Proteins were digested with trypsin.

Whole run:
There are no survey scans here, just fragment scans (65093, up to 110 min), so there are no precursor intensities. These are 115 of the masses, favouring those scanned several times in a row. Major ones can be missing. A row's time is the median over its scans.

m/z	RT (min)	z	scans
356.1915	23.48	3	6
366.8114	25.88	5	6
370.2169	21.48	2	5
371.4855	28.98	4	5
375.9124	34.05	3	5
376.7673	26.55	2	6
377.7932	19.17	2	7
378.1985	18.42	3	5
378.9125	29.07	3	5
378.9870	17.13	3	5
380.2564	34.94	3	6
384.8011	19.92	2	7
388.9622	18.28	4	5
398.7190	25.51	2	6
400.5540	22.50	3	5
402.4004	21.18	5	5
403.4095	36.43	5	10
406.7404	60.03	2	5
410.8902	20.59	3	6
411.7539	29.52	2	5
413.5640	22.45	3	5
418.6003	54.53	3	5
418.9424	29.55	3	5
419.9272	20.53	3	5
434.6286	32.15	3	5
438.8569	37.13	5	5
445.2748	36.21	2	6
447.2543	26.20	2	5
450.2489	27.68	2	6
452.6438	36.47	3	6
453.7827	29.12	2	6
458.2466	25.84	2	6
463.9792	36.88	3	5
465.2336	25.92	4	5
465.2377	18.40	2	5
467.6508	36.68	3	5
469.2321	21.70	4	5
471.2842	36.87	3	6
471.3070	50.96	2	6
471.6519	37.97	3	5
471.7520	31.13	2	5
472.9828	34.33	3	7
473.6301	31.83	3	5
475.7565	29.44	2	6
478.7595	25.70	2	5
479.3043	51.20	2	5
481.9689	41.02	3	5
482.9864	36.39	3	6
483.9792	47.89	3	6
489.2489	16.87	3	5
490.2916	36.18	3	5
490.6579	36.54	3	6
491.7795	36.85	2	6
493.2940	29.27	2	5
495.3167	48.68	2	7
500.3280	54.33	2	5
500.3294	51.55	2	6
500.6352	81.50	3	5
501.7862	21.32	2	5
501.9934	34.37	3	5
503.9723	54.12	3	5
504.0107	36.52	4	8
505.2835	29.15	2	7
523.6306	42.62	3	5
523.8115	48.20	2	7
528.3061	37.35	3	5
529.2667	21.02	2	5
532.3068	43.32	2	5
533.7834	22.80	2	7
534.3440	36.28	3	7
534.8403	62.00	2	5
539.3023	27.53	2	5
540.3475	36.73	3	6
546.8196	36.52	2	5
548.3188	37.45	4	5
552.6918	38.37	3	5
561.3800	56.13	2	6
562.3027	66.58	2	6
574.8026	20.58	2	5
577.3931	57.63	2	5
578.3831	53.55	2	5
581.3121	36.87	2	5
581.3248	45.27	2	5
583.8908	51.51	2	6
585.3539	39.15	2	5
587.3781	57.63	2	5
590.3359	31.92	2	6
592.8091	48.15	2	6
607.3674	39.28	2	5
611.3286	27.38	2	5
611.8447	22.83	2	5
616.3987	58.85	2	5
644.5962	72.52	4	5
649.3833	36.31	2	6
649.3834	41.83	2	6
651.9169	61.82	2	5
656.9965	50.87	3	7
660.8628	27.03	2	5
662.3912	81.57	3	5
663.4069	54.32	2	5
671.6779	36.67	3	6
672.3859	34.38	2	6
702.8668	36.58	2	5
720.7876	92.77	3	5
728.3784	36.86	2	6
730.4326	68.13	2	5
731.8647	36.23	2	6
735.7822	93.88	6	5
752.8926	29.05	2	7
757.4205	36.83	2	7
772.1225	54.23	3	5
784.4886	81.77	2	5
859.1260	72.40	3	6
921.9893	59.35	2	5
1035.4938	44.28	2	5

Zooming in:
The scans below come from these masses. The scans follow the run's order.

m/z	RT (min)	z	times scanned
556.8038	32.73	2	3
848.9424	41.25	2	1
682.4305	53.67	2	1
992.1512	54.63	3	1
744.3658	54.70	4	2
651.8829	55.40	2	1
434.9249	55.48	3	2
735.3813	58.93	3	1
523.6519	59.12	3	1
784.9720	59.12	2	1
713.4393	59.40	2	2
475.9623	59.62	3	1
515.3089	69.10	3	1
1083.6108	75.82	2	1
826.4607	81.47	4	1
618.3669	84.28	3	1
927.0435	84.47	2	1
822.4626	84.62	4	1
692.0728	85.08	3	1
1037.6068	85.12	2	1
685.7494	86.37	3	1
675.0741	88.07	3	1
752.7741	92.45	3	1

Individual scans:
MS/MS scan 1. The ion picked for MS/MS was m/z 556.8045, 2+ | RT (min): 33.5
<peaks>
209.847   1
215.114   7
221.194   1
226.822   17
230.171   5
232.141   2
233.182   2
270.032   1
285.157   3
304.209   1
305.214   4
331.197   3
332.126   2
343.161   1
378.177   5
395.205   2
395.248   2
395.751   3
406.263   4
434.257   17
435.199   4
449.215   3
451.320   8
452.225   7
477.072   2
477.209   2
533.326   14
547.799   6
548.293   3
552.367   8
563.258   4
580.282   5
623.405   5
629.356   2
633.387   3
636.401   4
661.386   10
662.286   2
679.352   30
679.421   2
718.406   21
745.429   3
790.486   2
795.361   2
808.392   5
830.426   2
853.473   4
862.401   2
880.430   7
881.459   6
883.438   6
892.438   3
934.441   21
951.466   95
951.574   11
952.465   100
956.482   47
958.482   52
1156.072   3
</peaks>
Candidate: [+304.2071]-EVQGYGR
P(correct): 99%
Next best: none close
Fragment ions: 215.114 is y2-NH3; 232.141 is y2; 285.157 is internal VQG; 305.214 is cleaved tag; 378.177 is y3-NH3; 395.205 is y3; 406.263 is a1; 434.257 is b1; 435.199 is y4-NH3; 452.225 is y4; 533.326 is b2; 547.799 is parent-H2O²⁺; 548.293 is parent-NH3²⁺; 563.258 is y5-NH3; 580.282 is y5; 633.387 is a3; 661.386 is b3; 679.352 is y6; 718.406 is b4; 853.473 is a5; 881.459 is b5

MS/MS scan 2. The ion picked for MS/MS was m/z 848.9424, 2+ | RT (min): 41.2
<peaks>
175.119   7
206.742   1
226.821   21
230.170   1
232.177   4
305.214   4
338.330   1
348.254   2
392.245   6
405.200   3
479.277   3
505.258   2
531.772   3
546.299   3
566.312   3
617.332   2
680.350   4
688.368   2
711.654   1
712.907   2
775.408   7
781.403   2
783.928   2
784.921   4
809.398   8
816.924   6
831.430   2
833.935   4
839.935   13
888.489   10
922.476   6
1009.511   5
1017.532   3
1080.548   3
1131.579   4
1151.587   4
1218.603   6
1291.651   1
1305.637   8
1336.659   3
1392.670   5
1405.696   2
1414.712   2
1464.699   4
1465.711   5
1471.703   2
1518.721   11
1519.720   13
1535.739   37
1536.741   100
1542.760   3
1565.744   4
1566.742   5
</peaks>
Candidate: [+304.2071]-SSSNELSAAGQSVR
P(correct): 99%
Next best: none close
Fragment ions: 175.119 is y1; 305.214 is cleaved tag; 392.245 is b1; 479.277 is b2; 546.299 is y5; 566.312 is b3; 617.332 is y6; 680.350 is b4; 688.368 is y7; 775.408 is y8; 781.403 is a5; 809.398 is b5; 839.935 is parent-H2O²⁺; 888.489 is y9; 922.476 is b6; 1009.511 is b7; 1017.532 is y10; 1080.548 is b8; 1131.579 is y11; 1151.587 is b9; 1218.603 is y12; 1305.637 is y13; 1336.659 is b11; 1405.696 is b12-H2O

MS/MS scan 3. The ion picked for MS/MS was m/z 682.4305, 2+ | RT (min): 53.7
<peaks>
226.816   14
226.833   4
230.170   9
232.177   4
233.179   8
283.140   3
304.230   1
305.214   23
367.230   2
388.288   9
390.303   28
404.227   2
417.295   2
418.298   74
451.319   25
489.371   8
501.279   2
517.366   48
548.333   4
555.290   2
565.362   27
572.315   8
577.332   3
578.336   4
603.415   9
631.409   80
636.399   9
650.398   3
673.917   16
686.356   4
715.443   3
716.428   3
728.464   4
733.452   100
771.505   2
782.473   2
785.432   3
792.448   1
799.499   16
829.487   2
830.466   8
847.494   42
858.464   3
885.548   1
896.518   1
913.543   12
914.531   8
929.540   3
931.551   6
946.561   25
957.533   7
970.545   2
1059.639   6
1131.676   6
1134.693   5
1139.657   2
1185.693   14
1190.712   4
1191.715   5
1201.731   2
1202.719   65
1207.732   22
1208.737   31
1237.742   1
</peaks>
Candidate: [+304.2071]-LVNPANK[+304.2071]
P(correct): 99%
Next best: none close
Fragment ions: 283.140 is internal NPA; 305.214 is cleaved tag; 367.230 is y4²⁺; 390.303 is a1; 418.298 is b1; 451.319 is y1; 489.371 is a2; 517.366 is b2; 548.333 is y2-NH3; 565.362 is y2; 603.415 is a3; 631.409 is b3; 636.399 is y3; 673.917 is parent-NH3²⁺; 715.443 is y4-H2O; 716.428 is y4-NH3; 728.464 is b4; 733.452 is y4; 771.505 is a5; 782.473 is b5-NH3; 799.499 is b5; 830.466 is y5-NH3; 847.494 is y5; 885.548 is a6; 896.518 is b6-NH3; 913.543 is b6; 929.540 is y6-NH3; 946.561 is y6

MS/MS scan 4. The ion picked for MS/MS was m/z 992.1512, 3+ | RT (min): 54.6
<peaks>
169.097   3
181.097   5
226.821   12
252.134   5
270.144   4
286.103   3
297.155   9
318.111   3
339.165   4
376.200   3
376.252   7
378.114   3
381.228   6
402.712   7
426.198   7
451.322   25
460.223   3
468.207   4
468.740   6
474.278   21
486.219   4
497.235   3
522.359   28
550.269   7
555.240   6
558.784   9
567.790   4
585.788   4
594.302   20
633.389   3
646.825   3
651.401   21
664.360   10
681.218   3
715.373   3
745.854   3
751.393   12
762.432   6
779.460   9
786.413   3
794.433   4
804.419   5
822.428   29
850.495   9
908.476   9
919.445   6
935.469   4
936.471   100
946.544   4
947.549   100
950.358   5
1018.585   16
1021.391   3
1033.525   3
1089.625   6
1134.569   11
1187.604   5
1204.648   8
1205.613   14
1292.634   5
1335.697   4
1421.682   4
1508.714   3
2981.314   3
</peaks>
Candidate: [+304.2071]-ASSNSANPTASESMMDAAPAQEAK[+304.2071]
P(correct): 99%
Next best: none close
Fragment ions: 169.097 is internal AP; 252.134 is internal PTA-H2O; 270.144 is internal PTA; 297.155 is internal PAQ; 318.111 is internal MDA; 376.252 is b1; 378.114 is internal MMD; 381.228 is y4-H2O²⁺; 426.198 is internal PAQE; 451.322 is y1; 474.278 is y6²⁺; 486.219 is internal PTASE; 497.235 is internal PAQEA; 522.359 is y2; 633.389 is y3-H2O; 651.401 is y3; 664.360 is b4; 751.393 is b5; 762.432 is y4-NH3; 779.460 is y4; 794.433 is a6; 804.419 is b6-H2O; 822.428 is b6; 850.495 is y5; 908.476 is a7; 919.445 is b7-NH3; 936.471 is b7; 947.549 is y6; 1018.585 is y7; 1033.525 is b8; 1089.625 is y8; 1134.569 is b9; 1187.604 is b10-H2O; 1204.648 is y9; 1205.613 is b10; 1292.634 is b11; 1335.697 is y10; 1421.682 is b12; 1508.714 is b13

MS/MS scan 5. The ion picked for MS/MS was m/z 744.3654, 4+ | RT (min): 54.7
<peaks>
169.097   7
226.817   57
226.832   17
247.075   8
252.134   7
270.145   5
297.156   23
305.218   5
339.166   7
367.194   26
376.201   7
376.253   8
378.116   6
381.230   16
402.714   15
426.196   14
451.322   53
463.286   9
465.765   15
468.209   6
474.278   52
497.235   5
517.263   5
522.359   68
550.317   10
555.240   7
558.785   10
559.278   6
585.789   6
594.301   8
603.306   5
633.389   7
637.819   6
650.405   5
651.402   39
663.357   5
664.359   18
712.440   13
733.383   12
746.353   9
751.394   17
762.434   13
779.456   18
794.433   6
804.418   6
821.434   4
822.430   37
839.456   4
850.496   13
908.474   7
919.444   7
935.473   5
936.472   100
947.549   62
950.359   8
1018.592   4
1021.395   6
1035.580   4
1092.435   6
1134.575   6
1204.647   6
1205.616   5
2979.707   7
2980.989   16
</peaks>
Same neutral mass as scan 4, in a different charge state and at about the same time. The peaks in common include scan 4's y2, y3, y4, y5, y6, y6²⁺, y7 and y9.
Candidate: [+304.2071]-ASSNSANPTASESMMDAAPAQEAK[+304.2071]
P(correct): 99%
Next best: none close
Fragment ions: 169.097 is internal AP; 247.075 is internal MD; 252.134 is internal PTA-H2O; 270.145 is internal PTA; 297.156 is internal PAQ; 305.218 is cleaved tag; 376.253 is b1; 378.116 is internal MMD; 381.230 is y4-H2O²⁺; 426.196 is internal PAQE; 451.322 is y1; 463.286 is b2; 465.765 is y6-NH3²⁺; 474.278 is y6²⁺; 497.235 is internal PAQEA; 522.359 is y2; 550.317 is b3; 633.389 is y3-H2O; 651.402 is y3; 664.359 is b4; 733.383 is b5-H2O; 751.394 is b5; 762.434 is y4-NH3; 779.456 is y4; 794.433 is a6; 804.418 is b6-H2O; 822.430 is b6; 850.496 is y5; 908.474 is a7; 919.444 is b7-NH3; 936.472 is b7; 947.549 is y6; 1018.592 is y7; 1134.575 is b9; 1204.647 is y9; 1205.616 is b10

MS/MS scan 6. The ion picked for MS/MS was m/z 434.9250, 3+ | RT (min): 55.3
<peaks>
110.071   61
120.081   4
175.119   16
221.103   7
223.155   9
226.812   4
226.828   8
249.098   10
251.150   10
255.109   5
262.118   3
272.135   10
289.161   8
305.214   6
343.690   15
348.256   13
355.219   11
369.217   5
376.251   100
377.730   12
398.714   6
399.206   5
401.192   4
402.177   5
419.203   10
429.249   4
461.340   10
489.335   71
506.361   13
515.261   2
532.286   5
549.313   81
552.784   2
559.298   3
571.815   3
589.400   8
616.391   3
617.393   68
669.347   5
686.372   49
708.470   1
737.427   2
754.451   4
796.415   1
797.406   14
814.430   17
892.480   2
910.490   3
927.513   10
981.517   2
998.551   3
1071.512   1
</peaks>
Candidate: [+304.2071]-AIQHIFNR
P(correct): 99%
Next best: none close
Fragment ions: 110.071 is immonium H; 120.081 is immonium F; 175.119 is y1; 223.155 is internal HI-CO; 251.150 is internal HI; 262.118 is internal FN; 272.135 is y2-NH3; 289.161 is y2; 305.214 is cleaved tag; 343.690 is y5²⁺; 348.256 is a1; 369.217 is b4-NH3²⁺; 376.251 is b1; 377.730 is b4²⁺; 399.206 is y6-NH3²⁺; 419.203 is y3-NH3; 429.249 is parent-NH3³⁺; 461.340 is a2; 489.335 is b2; 532.286 is y4-NH3; 549.313 is y4; 589.400 is a3; 617.393 is b3; 669.347 is y5-NH3; 686.372 is y5; 737.427 is b4-NH3; 754.451 is b4; 797.406 is y6-NH3; 814.430 is y6; 910.490 is y7-NH3; 927.513 is y7

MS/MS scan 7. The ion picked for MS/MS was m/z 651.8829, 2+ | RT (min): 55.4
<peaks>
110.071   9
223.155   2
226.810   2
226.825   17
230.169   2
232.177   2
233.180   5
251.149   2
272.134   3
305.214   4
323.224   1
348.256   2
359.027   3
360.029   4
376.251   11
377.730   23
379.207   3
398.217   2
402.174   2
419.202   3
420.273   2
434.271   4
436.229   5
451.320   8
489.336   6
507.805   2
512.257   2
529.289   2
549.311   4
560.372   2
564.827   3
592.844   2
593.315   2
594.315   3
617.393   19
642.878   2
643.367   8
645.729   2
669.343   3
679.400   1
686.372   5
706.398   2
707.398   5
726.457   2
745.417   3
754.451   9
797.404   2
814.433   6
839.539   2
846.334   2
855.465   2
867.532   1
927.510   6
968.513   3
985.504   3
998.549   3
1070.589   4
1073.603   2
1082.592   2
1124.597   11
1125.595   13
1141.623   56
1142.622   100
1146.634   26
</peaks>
Same neutral mass as scan 6, at another charge and at about the same time. Shared peaks include scan 6's b2, b3, b4, b4²⁺, y4, y5, y6 and y7.
Candidate: [+304.2071]-AIQHIFNR
P(correct): 99%
Next best: none close
Fragment ions: 110.071 is immonium H; 272.134 is y2-NH3; 305.214 is cleaved tag; 348.256 is a1; 376.251 is b1; 377.730 is b4²⁺; 379.207 is internal IQH; 398.217 is internal HIF; 419.202 is y3-NH3; 434.271 is b5²⁺; 436.229 is y3; 489.336 is b2; 507.805 is b6²⁺; 512.257 is internal HIFN; 549.311 is y4; 564.827 is b7²⁺; 617.393 is b3; 642.878 is parent-H2O²⁺; 643.367 is parent-NH3²⁺; 669.343 is y5-NH3; 686.372 is y5; 726.457 is a4; 754.451 is b4; 797.404 is y6-NH3; 814.433 is y6; 839.539 is a5; 867.532 is b5; 927.510 is y7

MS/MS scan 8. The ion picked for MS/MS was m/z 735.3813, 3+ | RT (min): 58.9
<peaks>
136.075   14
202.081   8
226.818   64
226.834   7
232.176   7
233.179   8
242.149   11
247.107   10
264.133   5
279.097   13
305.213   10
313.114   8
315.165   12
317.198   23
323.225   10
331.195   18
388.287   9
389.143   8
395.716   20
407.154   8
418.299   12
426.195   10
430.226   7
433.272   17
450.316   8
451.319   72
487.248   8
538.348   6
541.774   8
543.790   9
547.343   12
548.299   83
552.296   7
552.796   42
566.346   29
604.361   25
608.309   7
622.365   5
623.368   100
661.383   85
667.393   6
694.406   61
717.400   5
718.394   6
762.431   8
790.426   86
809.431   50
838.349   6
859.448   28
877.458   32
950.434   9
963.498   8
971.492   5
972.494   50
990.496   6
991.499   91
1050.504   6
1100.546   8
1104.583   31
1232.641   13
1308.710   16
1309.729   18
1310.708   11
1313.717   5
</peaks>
Candidate: [+304.2071]-QDIESNLQYDAGDK[+304.2071]
P(correct): 99%
Next best: none close
Fragment ions: 136.075 is immonium Y; 202.081 is internal SN; 242.149 is internal LQ; 279.097 is internal YD; 305.213 is cleaved tag; 315.165 is internal SNL; 407.154 is internal QYD; 433.272 is b1; 451.319 is y1; 541.774 is y7-H2O²⁺; 548.299 is b2; 566.346 is y2; 623.368 is y3; 661.383 is b3; 694.406 is y4; 762.431 is a4; 790.426 is b4; 809.431 is y5; 859.448 is b5-H2O; 877.458 is b5; 972.494 is y6; 991.499 is b6; 1100.546 is y7; 1104.583 is b7; 1232.641 is b8

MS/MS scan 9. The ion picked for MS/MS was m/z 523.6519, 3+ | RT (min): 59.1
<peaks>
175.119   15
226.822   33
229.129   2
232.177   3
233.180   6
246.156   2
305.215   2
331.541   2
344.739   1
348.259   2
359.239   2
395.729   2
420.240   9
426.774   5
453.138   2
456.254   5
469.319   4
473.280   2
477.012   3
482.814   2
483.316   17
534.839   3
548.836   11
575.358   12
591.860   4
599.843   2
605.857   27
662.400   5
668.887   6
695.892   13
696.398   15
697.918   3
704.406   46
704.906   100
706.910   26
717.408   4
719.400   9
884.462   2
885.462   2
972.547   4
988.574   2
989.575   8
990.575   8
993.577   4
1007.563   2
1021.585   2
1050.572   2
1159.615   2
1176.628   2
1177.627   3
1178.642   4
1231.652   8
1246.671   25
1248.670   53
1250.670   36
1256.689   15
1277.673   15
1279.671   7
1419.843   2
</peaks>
Candidate: [+304.2071]-DK[+304.2071]LMNLAR
P(correct): 99%
Next best: none close
Fragment ions: 175.119 is y1; 229.129 is y2-NH3; 246.156 is y2; 305.215 is cleaved tag; 359.239 is y3; 420.240 is b1; 426.774 is b2²⁺; 456.254 is y4-NH3; 473.280 is y4; 483.316 is b3²⁺; 548.836 is b4²⁺; 575.358 is y7²⁺; 605.857 is b5²⁺; 662.400 is b6²⁺; 697.918 is b7²⁺; 717.408 is y6

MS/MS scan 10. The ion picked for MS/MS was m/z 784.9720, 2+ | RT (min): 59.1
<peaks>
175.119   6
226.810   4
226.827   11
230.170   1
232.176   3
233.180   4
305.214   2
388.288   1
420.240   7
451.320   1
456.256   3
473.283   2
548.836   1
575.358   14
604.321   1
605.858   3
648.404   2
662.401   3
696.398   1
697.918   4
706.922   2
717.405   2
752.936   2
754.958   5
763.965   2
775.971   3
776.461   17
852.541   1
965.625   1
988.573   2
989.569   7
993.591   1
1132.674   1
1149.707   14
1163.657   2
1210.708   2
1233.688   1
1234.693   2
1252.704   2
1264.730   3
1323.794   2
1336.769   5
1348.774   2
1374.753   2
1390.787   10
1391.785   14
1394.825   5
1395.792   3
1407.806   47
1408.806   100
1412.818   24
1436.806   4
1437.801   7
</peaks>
Same neutral mass as scan 9, in a different charge state and at about the same time. Recurring here: scan 9's b4²⁺, b5²⁺, b6²⁺, b7²⁺, y1, y4, y6 and y7²⁺.
Candidate: [+304.2071]-DK[+304.2071]LMNLAR
P(correct): 99%
Next best: none close
Fragment ions: 175.119 is y1; 305.214 is cleaved tag; 420.240 is b1; 456.256 is y4-NH3; 473.283 is y4; 548.836 is b4²⁺; 575.358 is y7²⁺; 604.321 is y5; 605.858 is b5²⁺; 662.401 is b6²⁺; 697.918 is b7²⁺; 717.405 is y6; 775.971 is parent-H2O²⁺; 776.461 is parent-NH3²⁺; 852.541 is b2; 965.625 is b3; 1132.674 is y7-NH3; 1149.707 is y7; 1210.708 is b5; 1323.794 is b6; 1394.825 is b7

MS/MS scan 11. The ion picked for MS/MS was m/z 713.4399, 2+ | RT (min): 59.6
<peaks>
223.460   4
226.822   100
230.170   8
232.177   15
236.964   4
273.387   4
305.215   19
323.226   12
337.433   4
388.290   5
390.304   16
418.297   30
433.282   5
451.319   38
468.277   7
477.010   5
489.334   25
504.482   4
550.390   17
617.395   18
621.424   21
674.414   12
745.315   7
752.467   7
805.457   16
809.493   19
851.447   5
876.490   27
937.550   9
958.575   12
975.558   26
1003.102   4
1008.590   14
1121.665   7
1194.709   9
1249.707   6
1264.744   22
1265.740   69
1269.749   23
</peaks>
Candidate: [+304.2071]-LAQGMAVK[+304.2071]
P(correct): 99%
Next best: none close
Fragment ions: 305.215 is cleaved tag; 390.304 is a1; 418.297 is b1; 451.319 is y1; 489.334 is b2; 550.390 is y2; 617.395 is b3; 621.424 is y3; 674.414 is b4; 752.467 is y4; 805.457 is b5; 809.493 is y5; 876.490 is b6; 937.550 is y6; 975.558 is b7; 1008.590 is y7

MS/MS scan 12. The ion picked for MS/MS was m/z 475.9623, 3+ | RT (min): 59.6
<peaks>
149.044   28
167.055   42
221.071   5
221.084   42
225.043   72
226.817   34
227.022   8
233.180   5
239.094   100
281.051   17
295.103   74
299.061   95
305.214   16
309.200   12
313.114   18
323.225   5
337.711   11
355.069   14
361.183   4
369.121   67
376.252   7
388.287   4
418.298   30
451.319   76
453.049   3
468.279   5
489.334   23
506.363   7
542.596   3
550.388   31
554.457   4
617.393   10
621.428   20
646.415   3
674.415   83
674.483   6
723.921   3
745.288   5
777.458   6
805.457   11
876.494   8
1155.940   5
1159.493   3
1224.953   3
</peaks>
Same neutral mass as scan 11, in a different charge state and at about the same time. Recurring here: scan 11's b2, b3, b4, b5, b6, y1, y2 and y3.
Candidate: [+304.2071]-LAQGMAVK[+304.2071]
P(correct): 99%
Next best: none close
Fragment ions: 305.214 is cleaved tag; 418.298 is b1; 451.319 is y1; 489.334 is b2; 550.388 is y2; 617.393 is b3; 621.428 is y3; 674.415 is b4; 777.458 is a5; 805.457 is b5; 876.494 is b6

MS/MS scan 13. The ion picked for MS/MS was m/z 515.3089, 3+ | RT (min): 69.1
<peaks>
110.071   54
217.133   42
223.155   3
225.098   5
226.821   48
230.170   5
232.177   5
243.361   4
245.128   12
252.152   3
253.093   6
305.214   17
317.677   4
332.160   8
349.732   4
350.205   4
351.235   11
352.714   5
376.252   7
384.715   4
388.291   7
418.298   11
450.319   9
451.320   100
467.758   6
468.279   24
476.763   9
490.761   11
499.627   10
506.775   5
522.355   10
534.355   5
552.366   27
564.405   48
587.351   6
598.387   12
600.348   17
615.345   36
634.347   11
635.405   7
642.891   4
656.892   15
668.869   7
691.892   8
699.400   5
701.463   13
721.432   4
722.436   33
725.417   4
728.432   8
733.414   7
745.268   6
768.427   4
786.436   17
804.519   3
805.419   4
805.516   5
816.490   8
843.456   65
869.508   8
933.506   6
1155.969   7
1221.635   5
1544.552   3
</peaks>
Candidate: [+304.2071]-YFIDHLK[+304.2071]
P(correct): 99%
Next best: none close
Fragment ions: 110.071 is immonium H; 225.098 is internal DH-CO; 253.093 is internal DH; 305.214 is cleaved tag; 351.235 is y3²⁺; 451.320 is y1; 468.279 is b1; 490.761 is b5²⁺; 564.405 is y2; 587.351 is a2; 615.345 is b2; 701.463 is y3; 728.432 is b3; 816.490 is y4; 843.456 is b4

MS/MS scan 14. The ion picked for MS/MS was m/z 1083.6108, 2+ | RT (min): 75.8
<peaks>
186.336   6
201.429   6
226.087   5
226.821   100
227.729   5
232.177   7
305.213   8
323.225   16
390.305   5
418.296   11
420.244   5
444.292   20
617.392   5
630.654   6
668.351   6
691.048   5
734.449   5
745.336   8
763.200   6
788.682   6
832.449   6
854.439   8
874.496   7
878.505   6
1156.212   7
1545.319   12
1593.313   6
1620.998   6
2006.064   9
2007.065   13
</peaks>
Candidate: no peptide assigned

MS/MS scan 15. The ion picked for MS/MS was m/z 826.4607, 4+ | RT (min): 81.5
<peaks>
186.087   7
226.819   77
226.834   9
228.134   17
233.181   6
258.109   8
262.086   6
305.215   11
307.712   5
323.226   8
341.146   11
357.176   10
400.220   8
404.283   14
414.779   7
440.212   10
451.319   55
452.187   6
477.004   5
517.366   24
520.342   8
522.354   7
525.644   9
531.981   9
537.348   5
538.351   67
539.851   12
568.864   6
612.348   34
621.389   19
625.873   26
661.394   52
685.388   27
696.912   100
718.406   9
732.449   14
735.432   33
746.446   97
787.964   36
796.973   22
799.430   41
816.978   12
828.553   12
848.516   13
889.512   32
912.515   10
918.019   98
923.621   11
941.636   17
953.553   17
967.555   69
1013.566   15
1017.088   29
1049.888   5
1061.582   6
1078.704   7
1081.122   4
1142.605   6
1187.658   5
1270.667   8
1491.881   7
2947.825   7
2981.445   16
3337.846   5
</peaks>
Candidate: [+304.2071]-VLPITIHGDAAVTGQGVVQETLNM[+15.9949]SK[+304.2071]
P(correct): 99%
Next best: none close
Fragment ions: 186.087 is internal GQ; 228.134 is internal VQ; 258.109 is internal QE; 262.086 is internal NM[+15.9949]; 305.215 is cleaved tag; 357.176 is internal VQE; 400.220 is y4²⁺; 404.283 is b1; 451.319 is y1; 517.366 is b2; 520.342 is y2-H2O; 538.351 is y2; 539.851 is b7²⁺; 621.389 is y3-CH4SO; 625.873 is b9²⁺; 661.394 is b10²⁺; 685.388 is y3; 696.912 is b11²⁺; 735.432 is y4-CH4SO; 746.446 is b12²⁺; 787.964 is b13-H2O²⁺; 796.973 is b13²⁺; 799.430 is y4; 828.553 is b5; 848.516 is y5-CH4SO; 889.512 is b15²⁺; 912.515 is y5; 918.019 is b16²⁺; 923.621 is b6-H2O; 941.636 is b6; 967.555 is b17²⁺; 1013.566 is y6; 1017.088 is b18²⁺; 1078.704 is b7; 1081.122 is b19²⁺; 1142.605 is y7; 1187.658 is b21-NH3²⁺; 1270.667 is y8; 1491.881 is b12

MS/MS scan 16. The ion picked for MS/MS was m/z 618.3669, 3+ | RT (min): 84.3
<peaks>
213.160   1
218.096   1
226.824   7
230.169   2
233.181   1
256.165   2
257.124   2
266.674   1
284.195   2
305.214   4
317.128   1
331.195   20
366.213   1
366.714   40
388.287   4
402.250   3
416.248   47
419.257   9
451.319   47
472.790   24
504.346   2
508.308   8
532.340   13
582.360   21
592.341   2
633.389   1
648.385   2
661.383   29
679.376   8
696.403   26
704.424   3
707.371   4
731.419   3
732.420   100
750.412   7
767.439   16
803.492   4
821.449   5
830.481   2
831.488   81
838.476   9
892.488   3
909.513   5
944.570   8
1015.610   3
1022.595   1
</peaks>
Candidate: [+304.2071]-NIEAVLAAANMK[+304.2071]
P(correct): 99%
Next best: none close
Fragment ions: 213.160 is internal VL; 256.165 is internal LAA; 257.124 is internal AAN; 284.195 is internal AVL; 305.214 is cleaved tag; 317.128 is internal ANM; 419.257 is b1; 451.319 is y1; 504.346 is a2; 532.340 is b2; 582.360 is y2; 633.389 is a3; 661.383 is b3; 679.376 is y3-NH3; 696.403 is y3; 704.424 is a4; 732.420 is b4; 750.412 is y4-NH3; 767.439 is y4; 803.492 is a5; 821.449 is y5-NH3; 831.488 is b5; 838.476 is y5; 892.488 is y6-NH3; 909.513 is y6; 944.570 is b6; 1015.610 is b7; 1022.595 is y7

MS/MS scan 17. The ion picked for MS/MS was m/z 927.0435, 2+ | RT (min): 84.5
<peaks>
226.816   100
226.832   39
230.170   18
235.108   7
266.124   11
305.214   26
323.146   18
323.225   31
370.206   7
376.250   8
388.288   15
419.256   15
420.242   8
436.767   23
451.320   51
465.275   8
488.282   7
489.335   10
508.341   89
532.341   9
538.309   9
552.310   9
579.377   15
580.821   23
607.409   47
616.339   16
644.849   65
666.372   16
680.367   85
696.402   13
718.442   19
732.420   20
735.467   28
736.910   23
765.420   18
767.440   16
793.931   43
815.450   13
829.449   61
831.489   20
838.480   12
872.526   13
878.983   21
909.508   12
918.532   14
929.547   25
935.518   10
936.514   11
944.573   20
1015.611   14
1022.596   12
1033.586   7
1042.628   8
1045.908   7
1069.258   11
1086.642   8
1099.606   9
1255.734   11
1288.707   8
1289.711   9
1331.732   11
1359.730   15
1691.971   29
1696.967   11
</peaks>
Same neutral mass as scan 16, in a different charge state and at about the same time. Shared peaks include scan 16's b6, b7, y1, y3, y4, y5, y6 and y7.
Candidate: [+304.2071]-NIEAVLAAANMK[+304.2071]
P(correct): 99%
Next best: none close
Fragment ions: 305.214 is cleaved tag; 419.256 is b1; 451.320 is y1; 532.341 is b2; 696.402 is y3; 732.420 is b4; 767.440 is y4; 831.489 is b5; 838.480 is y5; 909.508 is y6; 918.532 is parent-NH3²⁺; 944.573 is b6; 1015.611 is b7; 1022.596 is y7; 1086.642 is b8

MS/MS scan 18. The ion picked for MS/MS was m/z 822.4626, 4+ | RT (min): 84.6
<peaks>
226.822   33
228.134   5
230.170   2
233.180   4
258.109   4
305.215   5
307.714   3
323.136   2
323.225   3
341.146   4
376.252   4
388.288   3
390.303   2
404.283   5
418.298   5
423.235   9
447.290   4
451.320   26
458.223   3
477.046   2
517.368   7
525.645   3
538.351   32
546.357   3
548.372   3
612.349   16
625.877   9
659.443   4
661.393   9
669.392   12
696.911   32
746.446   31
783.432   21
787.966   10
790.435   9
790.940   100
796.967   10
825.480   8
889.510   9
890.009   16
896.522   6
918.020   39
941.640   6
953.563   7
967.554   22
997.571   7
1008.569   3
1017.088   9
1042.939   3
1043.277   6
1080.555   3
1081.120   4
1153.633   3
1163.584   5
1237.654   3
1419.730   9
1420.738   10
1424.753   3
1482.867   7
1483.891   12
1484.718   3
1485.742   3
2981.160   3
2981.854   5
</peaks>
Compared with scan 15, this peptide measures about 15.99 Da lighter. The peaks in common include scan 15's b13²⁺, b15²⁺, b16²⁺, b17²⁺, b18²⁺, b19²⁺, y1 and y2. Moved by the same mass: scan 15's y3 to 669.392, y4 to 783.432, y5 to 896.522, y6 to 997.571.
Candidate: [+304.2071]-VLPITIHGDAAVTGQGVVQETLNMSK[+304.2071]
P(correct): 99%
Next best: none close
Fragment ions: 228.134 is internal VQ; 258.109 is internal QE; 305.215 is cleaved tag; 404.283 is b1; 451.320 is y1; 458.223 is internal VQET; 517.368 is b2; 538.351 is y2; 625.877 is b9²⁺; 661.393 is b10²⁺; 669.392 is y3; 696.911 is b11²⁺; 746.446 is b12²⁺; 783.432 is y4; 787.966 is b13-H2O²⁺; 796.967 is b13²⁺; 825.480 is b14²⁺; 889.510 is b15²⁺; 890.009 is b15²⁺+i; 896.522 is y5; 918.020 is b16²⁺; 941.640 is b6; 967.554 is b17²⁺; 997.571 is y6; 1008.569 is b18-NH3²⁺; 1017.088 is b18²⁺; 1081.120 is b19²⁺

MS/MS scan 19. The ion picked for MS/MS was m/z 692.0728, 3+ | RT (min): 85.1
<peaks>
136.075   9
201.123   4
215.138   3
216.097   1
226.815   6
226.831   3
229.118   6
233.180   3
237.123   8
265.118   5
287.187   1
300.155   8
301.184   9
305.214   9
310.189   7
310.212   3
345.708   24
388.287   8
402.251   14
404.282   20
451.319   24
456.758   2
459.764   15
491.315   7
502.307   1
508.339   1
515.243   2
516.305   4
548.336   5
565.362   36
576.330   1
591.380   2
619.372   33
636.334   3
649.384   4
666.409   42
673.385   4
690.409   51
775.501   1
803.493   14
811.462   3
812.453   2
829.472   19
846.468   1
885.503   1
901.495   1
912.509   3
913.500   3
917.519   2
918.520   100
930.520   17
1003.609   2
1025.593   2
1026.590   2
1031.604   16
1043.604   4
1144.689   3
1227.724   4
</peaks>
Candidate: [+304.2071]-VSQALDILTYTNK[+304.2071]
P(correct): 99%
Next best: none close
Fragment ions: 136.075 is immonium Y; 201.123 is internal LD-CO; 215.138 is internal LT; 216.097 is internal SQ; 229.118 is internal LD; 237.123 is internal TY-CO; 265.118 is internal TY; 300.155 is internal ALD; 305.214 is cleaved tag; 404.282 is b1; 451.319 is y1; 456.758 is y5-H2O²⁺; 491.315 is b2; 548.336 is y2-NH3; 565.362 is y2; 591.380 is a3; 619.372 is b3; 649.384 is y3-NH3; 666.409 is y3; 673.385 is b4-NH3; 690.409 is b4; 775.501 is a5; 803.493 is b5; 811.462 is y4-H2O; 812.453 is y4-NH3; 829.472 is y4; 901.495 is b6-NH3; 912.509 is y5-H2O; 913.500 is y5-NH3; 918.520 is b6; 930.520 is y5; 1003.609 is a7; 1025.593 is y6-H2O; 1026.590 is y6-H2O+i; 1031.604 is b7; 1043.604 is y6; 1144.689 is b8; 1227.724 is b9-H2O

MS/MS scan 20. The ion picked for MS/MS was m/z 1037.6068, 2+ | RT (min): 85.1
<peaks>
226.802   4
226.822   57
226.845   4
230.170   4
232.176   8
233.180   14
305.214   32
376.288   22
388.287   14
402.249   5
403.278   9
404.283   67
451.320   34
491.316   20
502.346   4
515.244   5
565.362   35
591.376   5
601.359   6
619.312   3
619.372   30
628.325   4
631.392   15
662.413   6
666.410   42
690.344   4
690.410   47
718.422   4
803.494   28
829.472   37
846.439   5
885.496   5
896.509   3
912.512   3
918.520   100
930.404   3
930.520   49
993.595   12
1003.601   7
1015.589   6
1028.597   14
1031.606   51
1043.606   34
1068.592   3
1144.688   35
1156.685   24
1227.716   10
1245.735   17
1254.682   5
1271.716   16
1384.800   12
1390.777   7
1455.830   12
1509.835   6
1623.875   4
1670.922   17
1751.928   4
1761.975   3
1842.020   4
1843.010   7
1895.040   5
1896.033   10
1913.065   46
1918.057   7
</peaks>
Same neutral mass as scan 19, in a different charge state and at about the same time. The peaks in common include scan 19's b7, b8, y1, y2, y3, y4, y5 and y6.
Candidate: [+304.2071]-VSQALDILTYTNK[+304.2071]
P(correct): 99%
Next best: none close
Fragment ions: 305.214 is cleaved tag; 376.288 is a1; 404.283 is b1; 451.320 is y1; 491.316 is b2; 565.362 is y2; 591.376 is a3; 601.359 is b3-H2O; 619.372 is b3; 662.413 is a4; 666.410 is y3; 690.410 is b4; 803.494 is b5; 829.472 is y4; 912.512 is y5-H2O; 918.520 is b6; 930.520 is y5; 1028.597 is parent-H2O²⁺; 1031.606 is b7; 1043.606 is y6; 1144.688 is b8; 1156.685 is y7; 1227.716 is b9-H2O; 1245.735 is b9; 1254.682 is y8-NH3; 1271.716 is y8; 1384.800 is y9; 1390.777 is b10-H2O; 1455.830 is y10; 1509.835 is b11; 1623.875 is b12; 1670.922 is y12

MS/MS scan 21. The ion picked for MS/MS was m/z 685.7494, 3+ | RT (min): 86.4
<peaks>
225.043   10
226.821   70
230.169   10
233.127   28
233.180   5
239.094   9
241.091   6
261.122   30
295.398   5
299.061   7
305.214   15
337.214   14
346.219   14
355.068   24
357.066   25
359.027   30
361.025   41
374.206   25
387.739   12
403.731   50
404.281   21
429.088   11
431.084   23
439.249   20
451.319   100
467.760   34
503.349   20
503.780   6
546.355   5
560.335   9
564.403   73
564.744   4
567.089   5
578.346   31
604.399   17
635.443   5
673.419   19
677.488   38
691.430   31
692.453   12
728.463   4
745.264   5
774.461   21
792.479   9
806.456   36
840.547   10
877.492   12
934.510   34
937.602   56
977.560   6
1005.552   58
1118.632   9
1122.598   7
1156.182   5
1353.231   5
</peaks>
Candidate: [+304.2071]-ATTIDAGAIPYLLK[+304.2071]
P(correct): 99%
Next best: none close
Fragment ions: 233.127 is internal PY-CO; 261.122 is internal PY; 305.214 is cleaved tag; 374.206 is internal IPY; 451.319 is y1; 560.335 is b3-H2O; 564.403 is y2; 578.346 is b3; 673.419 is b4-H2O; 677.488 is y3; 691.430 is b4; 806.456 is b5; 840.547 is y4; 877.492 is b6; 934.510 is b7; 937.602 is y5; 977.560 is a8; 1005.552 is b8; 1118.632 is b9

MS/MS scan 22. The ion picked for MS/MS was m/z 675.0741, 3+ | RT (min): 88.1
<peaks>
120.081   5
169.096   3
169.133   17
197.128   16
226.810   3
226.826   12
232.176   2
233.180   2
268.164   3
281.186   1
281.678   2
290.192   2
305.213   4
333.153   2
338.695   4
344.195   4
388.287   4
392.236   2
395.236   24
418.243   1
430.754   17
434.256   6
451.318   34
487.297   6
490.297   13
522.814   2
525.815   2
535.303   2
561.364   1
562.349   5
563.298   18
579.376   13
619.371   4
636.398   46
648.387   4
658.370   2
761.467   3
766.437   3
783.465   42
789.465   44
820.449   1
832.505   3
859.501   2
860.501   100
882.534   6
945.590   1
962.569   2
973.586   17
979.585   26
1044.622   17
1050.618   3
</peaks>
Candidate: [+304.2071]-EELLAIAPVFGQK[+304.2071]
P(correct): 99%
Next best: none close
Fragment ions: 120.081 is immonium F; 169.096 is internal AP; 169.133 is internal PV-CO; 197.128 is internal PV; 268.164 is internal APV; 281.678 is y2-NH3²⁺; 290.192 is y2²⁺; 305.213 is cleaved tag; 333.153 is internal FGQ; 344.195 is internal PVF; 392.236 is y4²⁺; 434.256 is b1; 451.318 is y1; 490.297 is y6²⁺; 525.815 is y7²⁺; 535.303 is a2; 561.364 is y2-H2O; 562.349 is y2-NH3; 563.298 is b2; 579.376 is y2; 619.371 is y3-NH3; 636.398 is y3; 648.387 is a3; 658.370 is b3-H2O; 761.467 is a4; 766.437 is y4-NH3; 783.465 is y4; 789.465 is b4; 832.505 is a5; 860.501 is b5; 882.534 is y5; 945.590 is a6; 973.586 is b6; 979.585 is y6; 1044.622 is b7; 1050.618 is y7

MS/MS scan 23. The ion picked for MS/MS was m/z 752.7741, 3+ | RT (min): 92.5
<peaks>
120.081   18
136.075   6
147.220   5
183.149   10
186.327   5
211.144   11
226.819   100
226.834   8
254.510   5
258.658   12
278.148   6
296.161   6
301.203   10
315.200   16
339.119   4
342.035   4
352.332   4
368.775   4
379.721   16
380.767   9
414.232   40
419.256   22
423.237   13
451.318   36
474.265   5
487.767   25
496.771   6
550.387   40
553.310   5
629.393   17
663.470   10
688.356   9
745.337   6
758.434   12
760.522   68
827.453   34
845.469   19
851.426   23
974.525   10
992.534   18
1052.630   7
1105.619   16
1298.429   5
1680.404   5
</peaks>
Candidate: [+304.2071]-NPLESFLVYEPIVK[+304.2071]
P(correct): 99%
Next best: none close
Fragment ions: 120.081 is immonium F; 136.075 is immonium Y; 183.149 is internal PL-CO; 211.144 is internal PL; 380.767 is y4²⁺; 419.256 is b1; 451.318 is y1; 550.387 is y2; 629.393 is b3; 663.470 is y3; 758.434 is b4; 760.522 is y4; 827.453 is b5-H2O; 845.469 is b5; 974.525 is b6-H2O; 992.534 is b6; 1052.630 is y6; 1105.619 is b7

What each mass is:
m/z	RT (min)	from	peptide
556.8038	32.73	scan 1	[+304.2071]-EVQGYGR
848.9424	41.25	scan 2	[+304.2071]-SSSNELSAAGQSVR
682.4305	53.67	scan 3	[+304.2071]-LVNPANK[+304.2071]
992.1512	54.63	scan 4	[+304.2071]-ASSNSANPTASESMMDAAPAQEAK[+304.2071]
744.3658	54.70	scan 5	[+304.2071]-ASSNSANPTASESMMDAAPAQEAK[+304.2071]
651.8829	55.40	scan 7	[+304.2071]-AIQHIFNR
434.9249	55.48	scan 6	[+304.2071]-AIQHIFNR
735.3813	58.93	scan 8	[+304.2071]-QDIESNLQYDAGDK[+304.2071]
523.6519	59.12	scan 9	[+304.2071]-DK[+304.2071]LMNLAR
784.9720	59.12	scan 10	[+304.2071]-DK[+304.2071]LMNLAR
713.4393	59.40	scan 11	[+304.2071]-LAQGMAVK[+304.2071]
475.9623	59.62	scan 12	[+304.2071]-LAQGMAVK[+304.2071]
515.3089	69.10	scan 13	[+304.2071]-YFIDHLK[+304.2071]
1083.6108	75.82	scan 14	no label
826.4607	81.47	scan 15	[+304.2071]-VLPITIHGDAAVTGQGVVQETLNM[+15.9949]SK[+304.2071]
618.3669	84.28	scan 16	[+304.2071]-NIEAVLAAANMK[+304.2071]
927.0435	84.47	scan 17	[+304.2071]-NIEAVLAAANMK[+304.2071]
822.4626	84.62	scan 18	[+304.2071]-VLPITIHGDAAVTGQGVVQETLNMSK[+304.2071]
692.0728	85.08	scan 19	[+304.2071]-VSQALDILTYTNK[+304.2071]
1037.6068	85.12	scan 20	[+304.2071]-VSQALDILTYTNK[+304.2071]
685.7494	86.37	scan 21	[+304.2071]-ATTIDAGAIPYLLK[+304.2071]
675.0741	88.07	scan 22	[+304.2071]-EELLAIAPVFGQK[+304.2071]
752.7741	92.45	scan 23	[+304.2071]-NPLESFLVYEPIVK[+304.2071]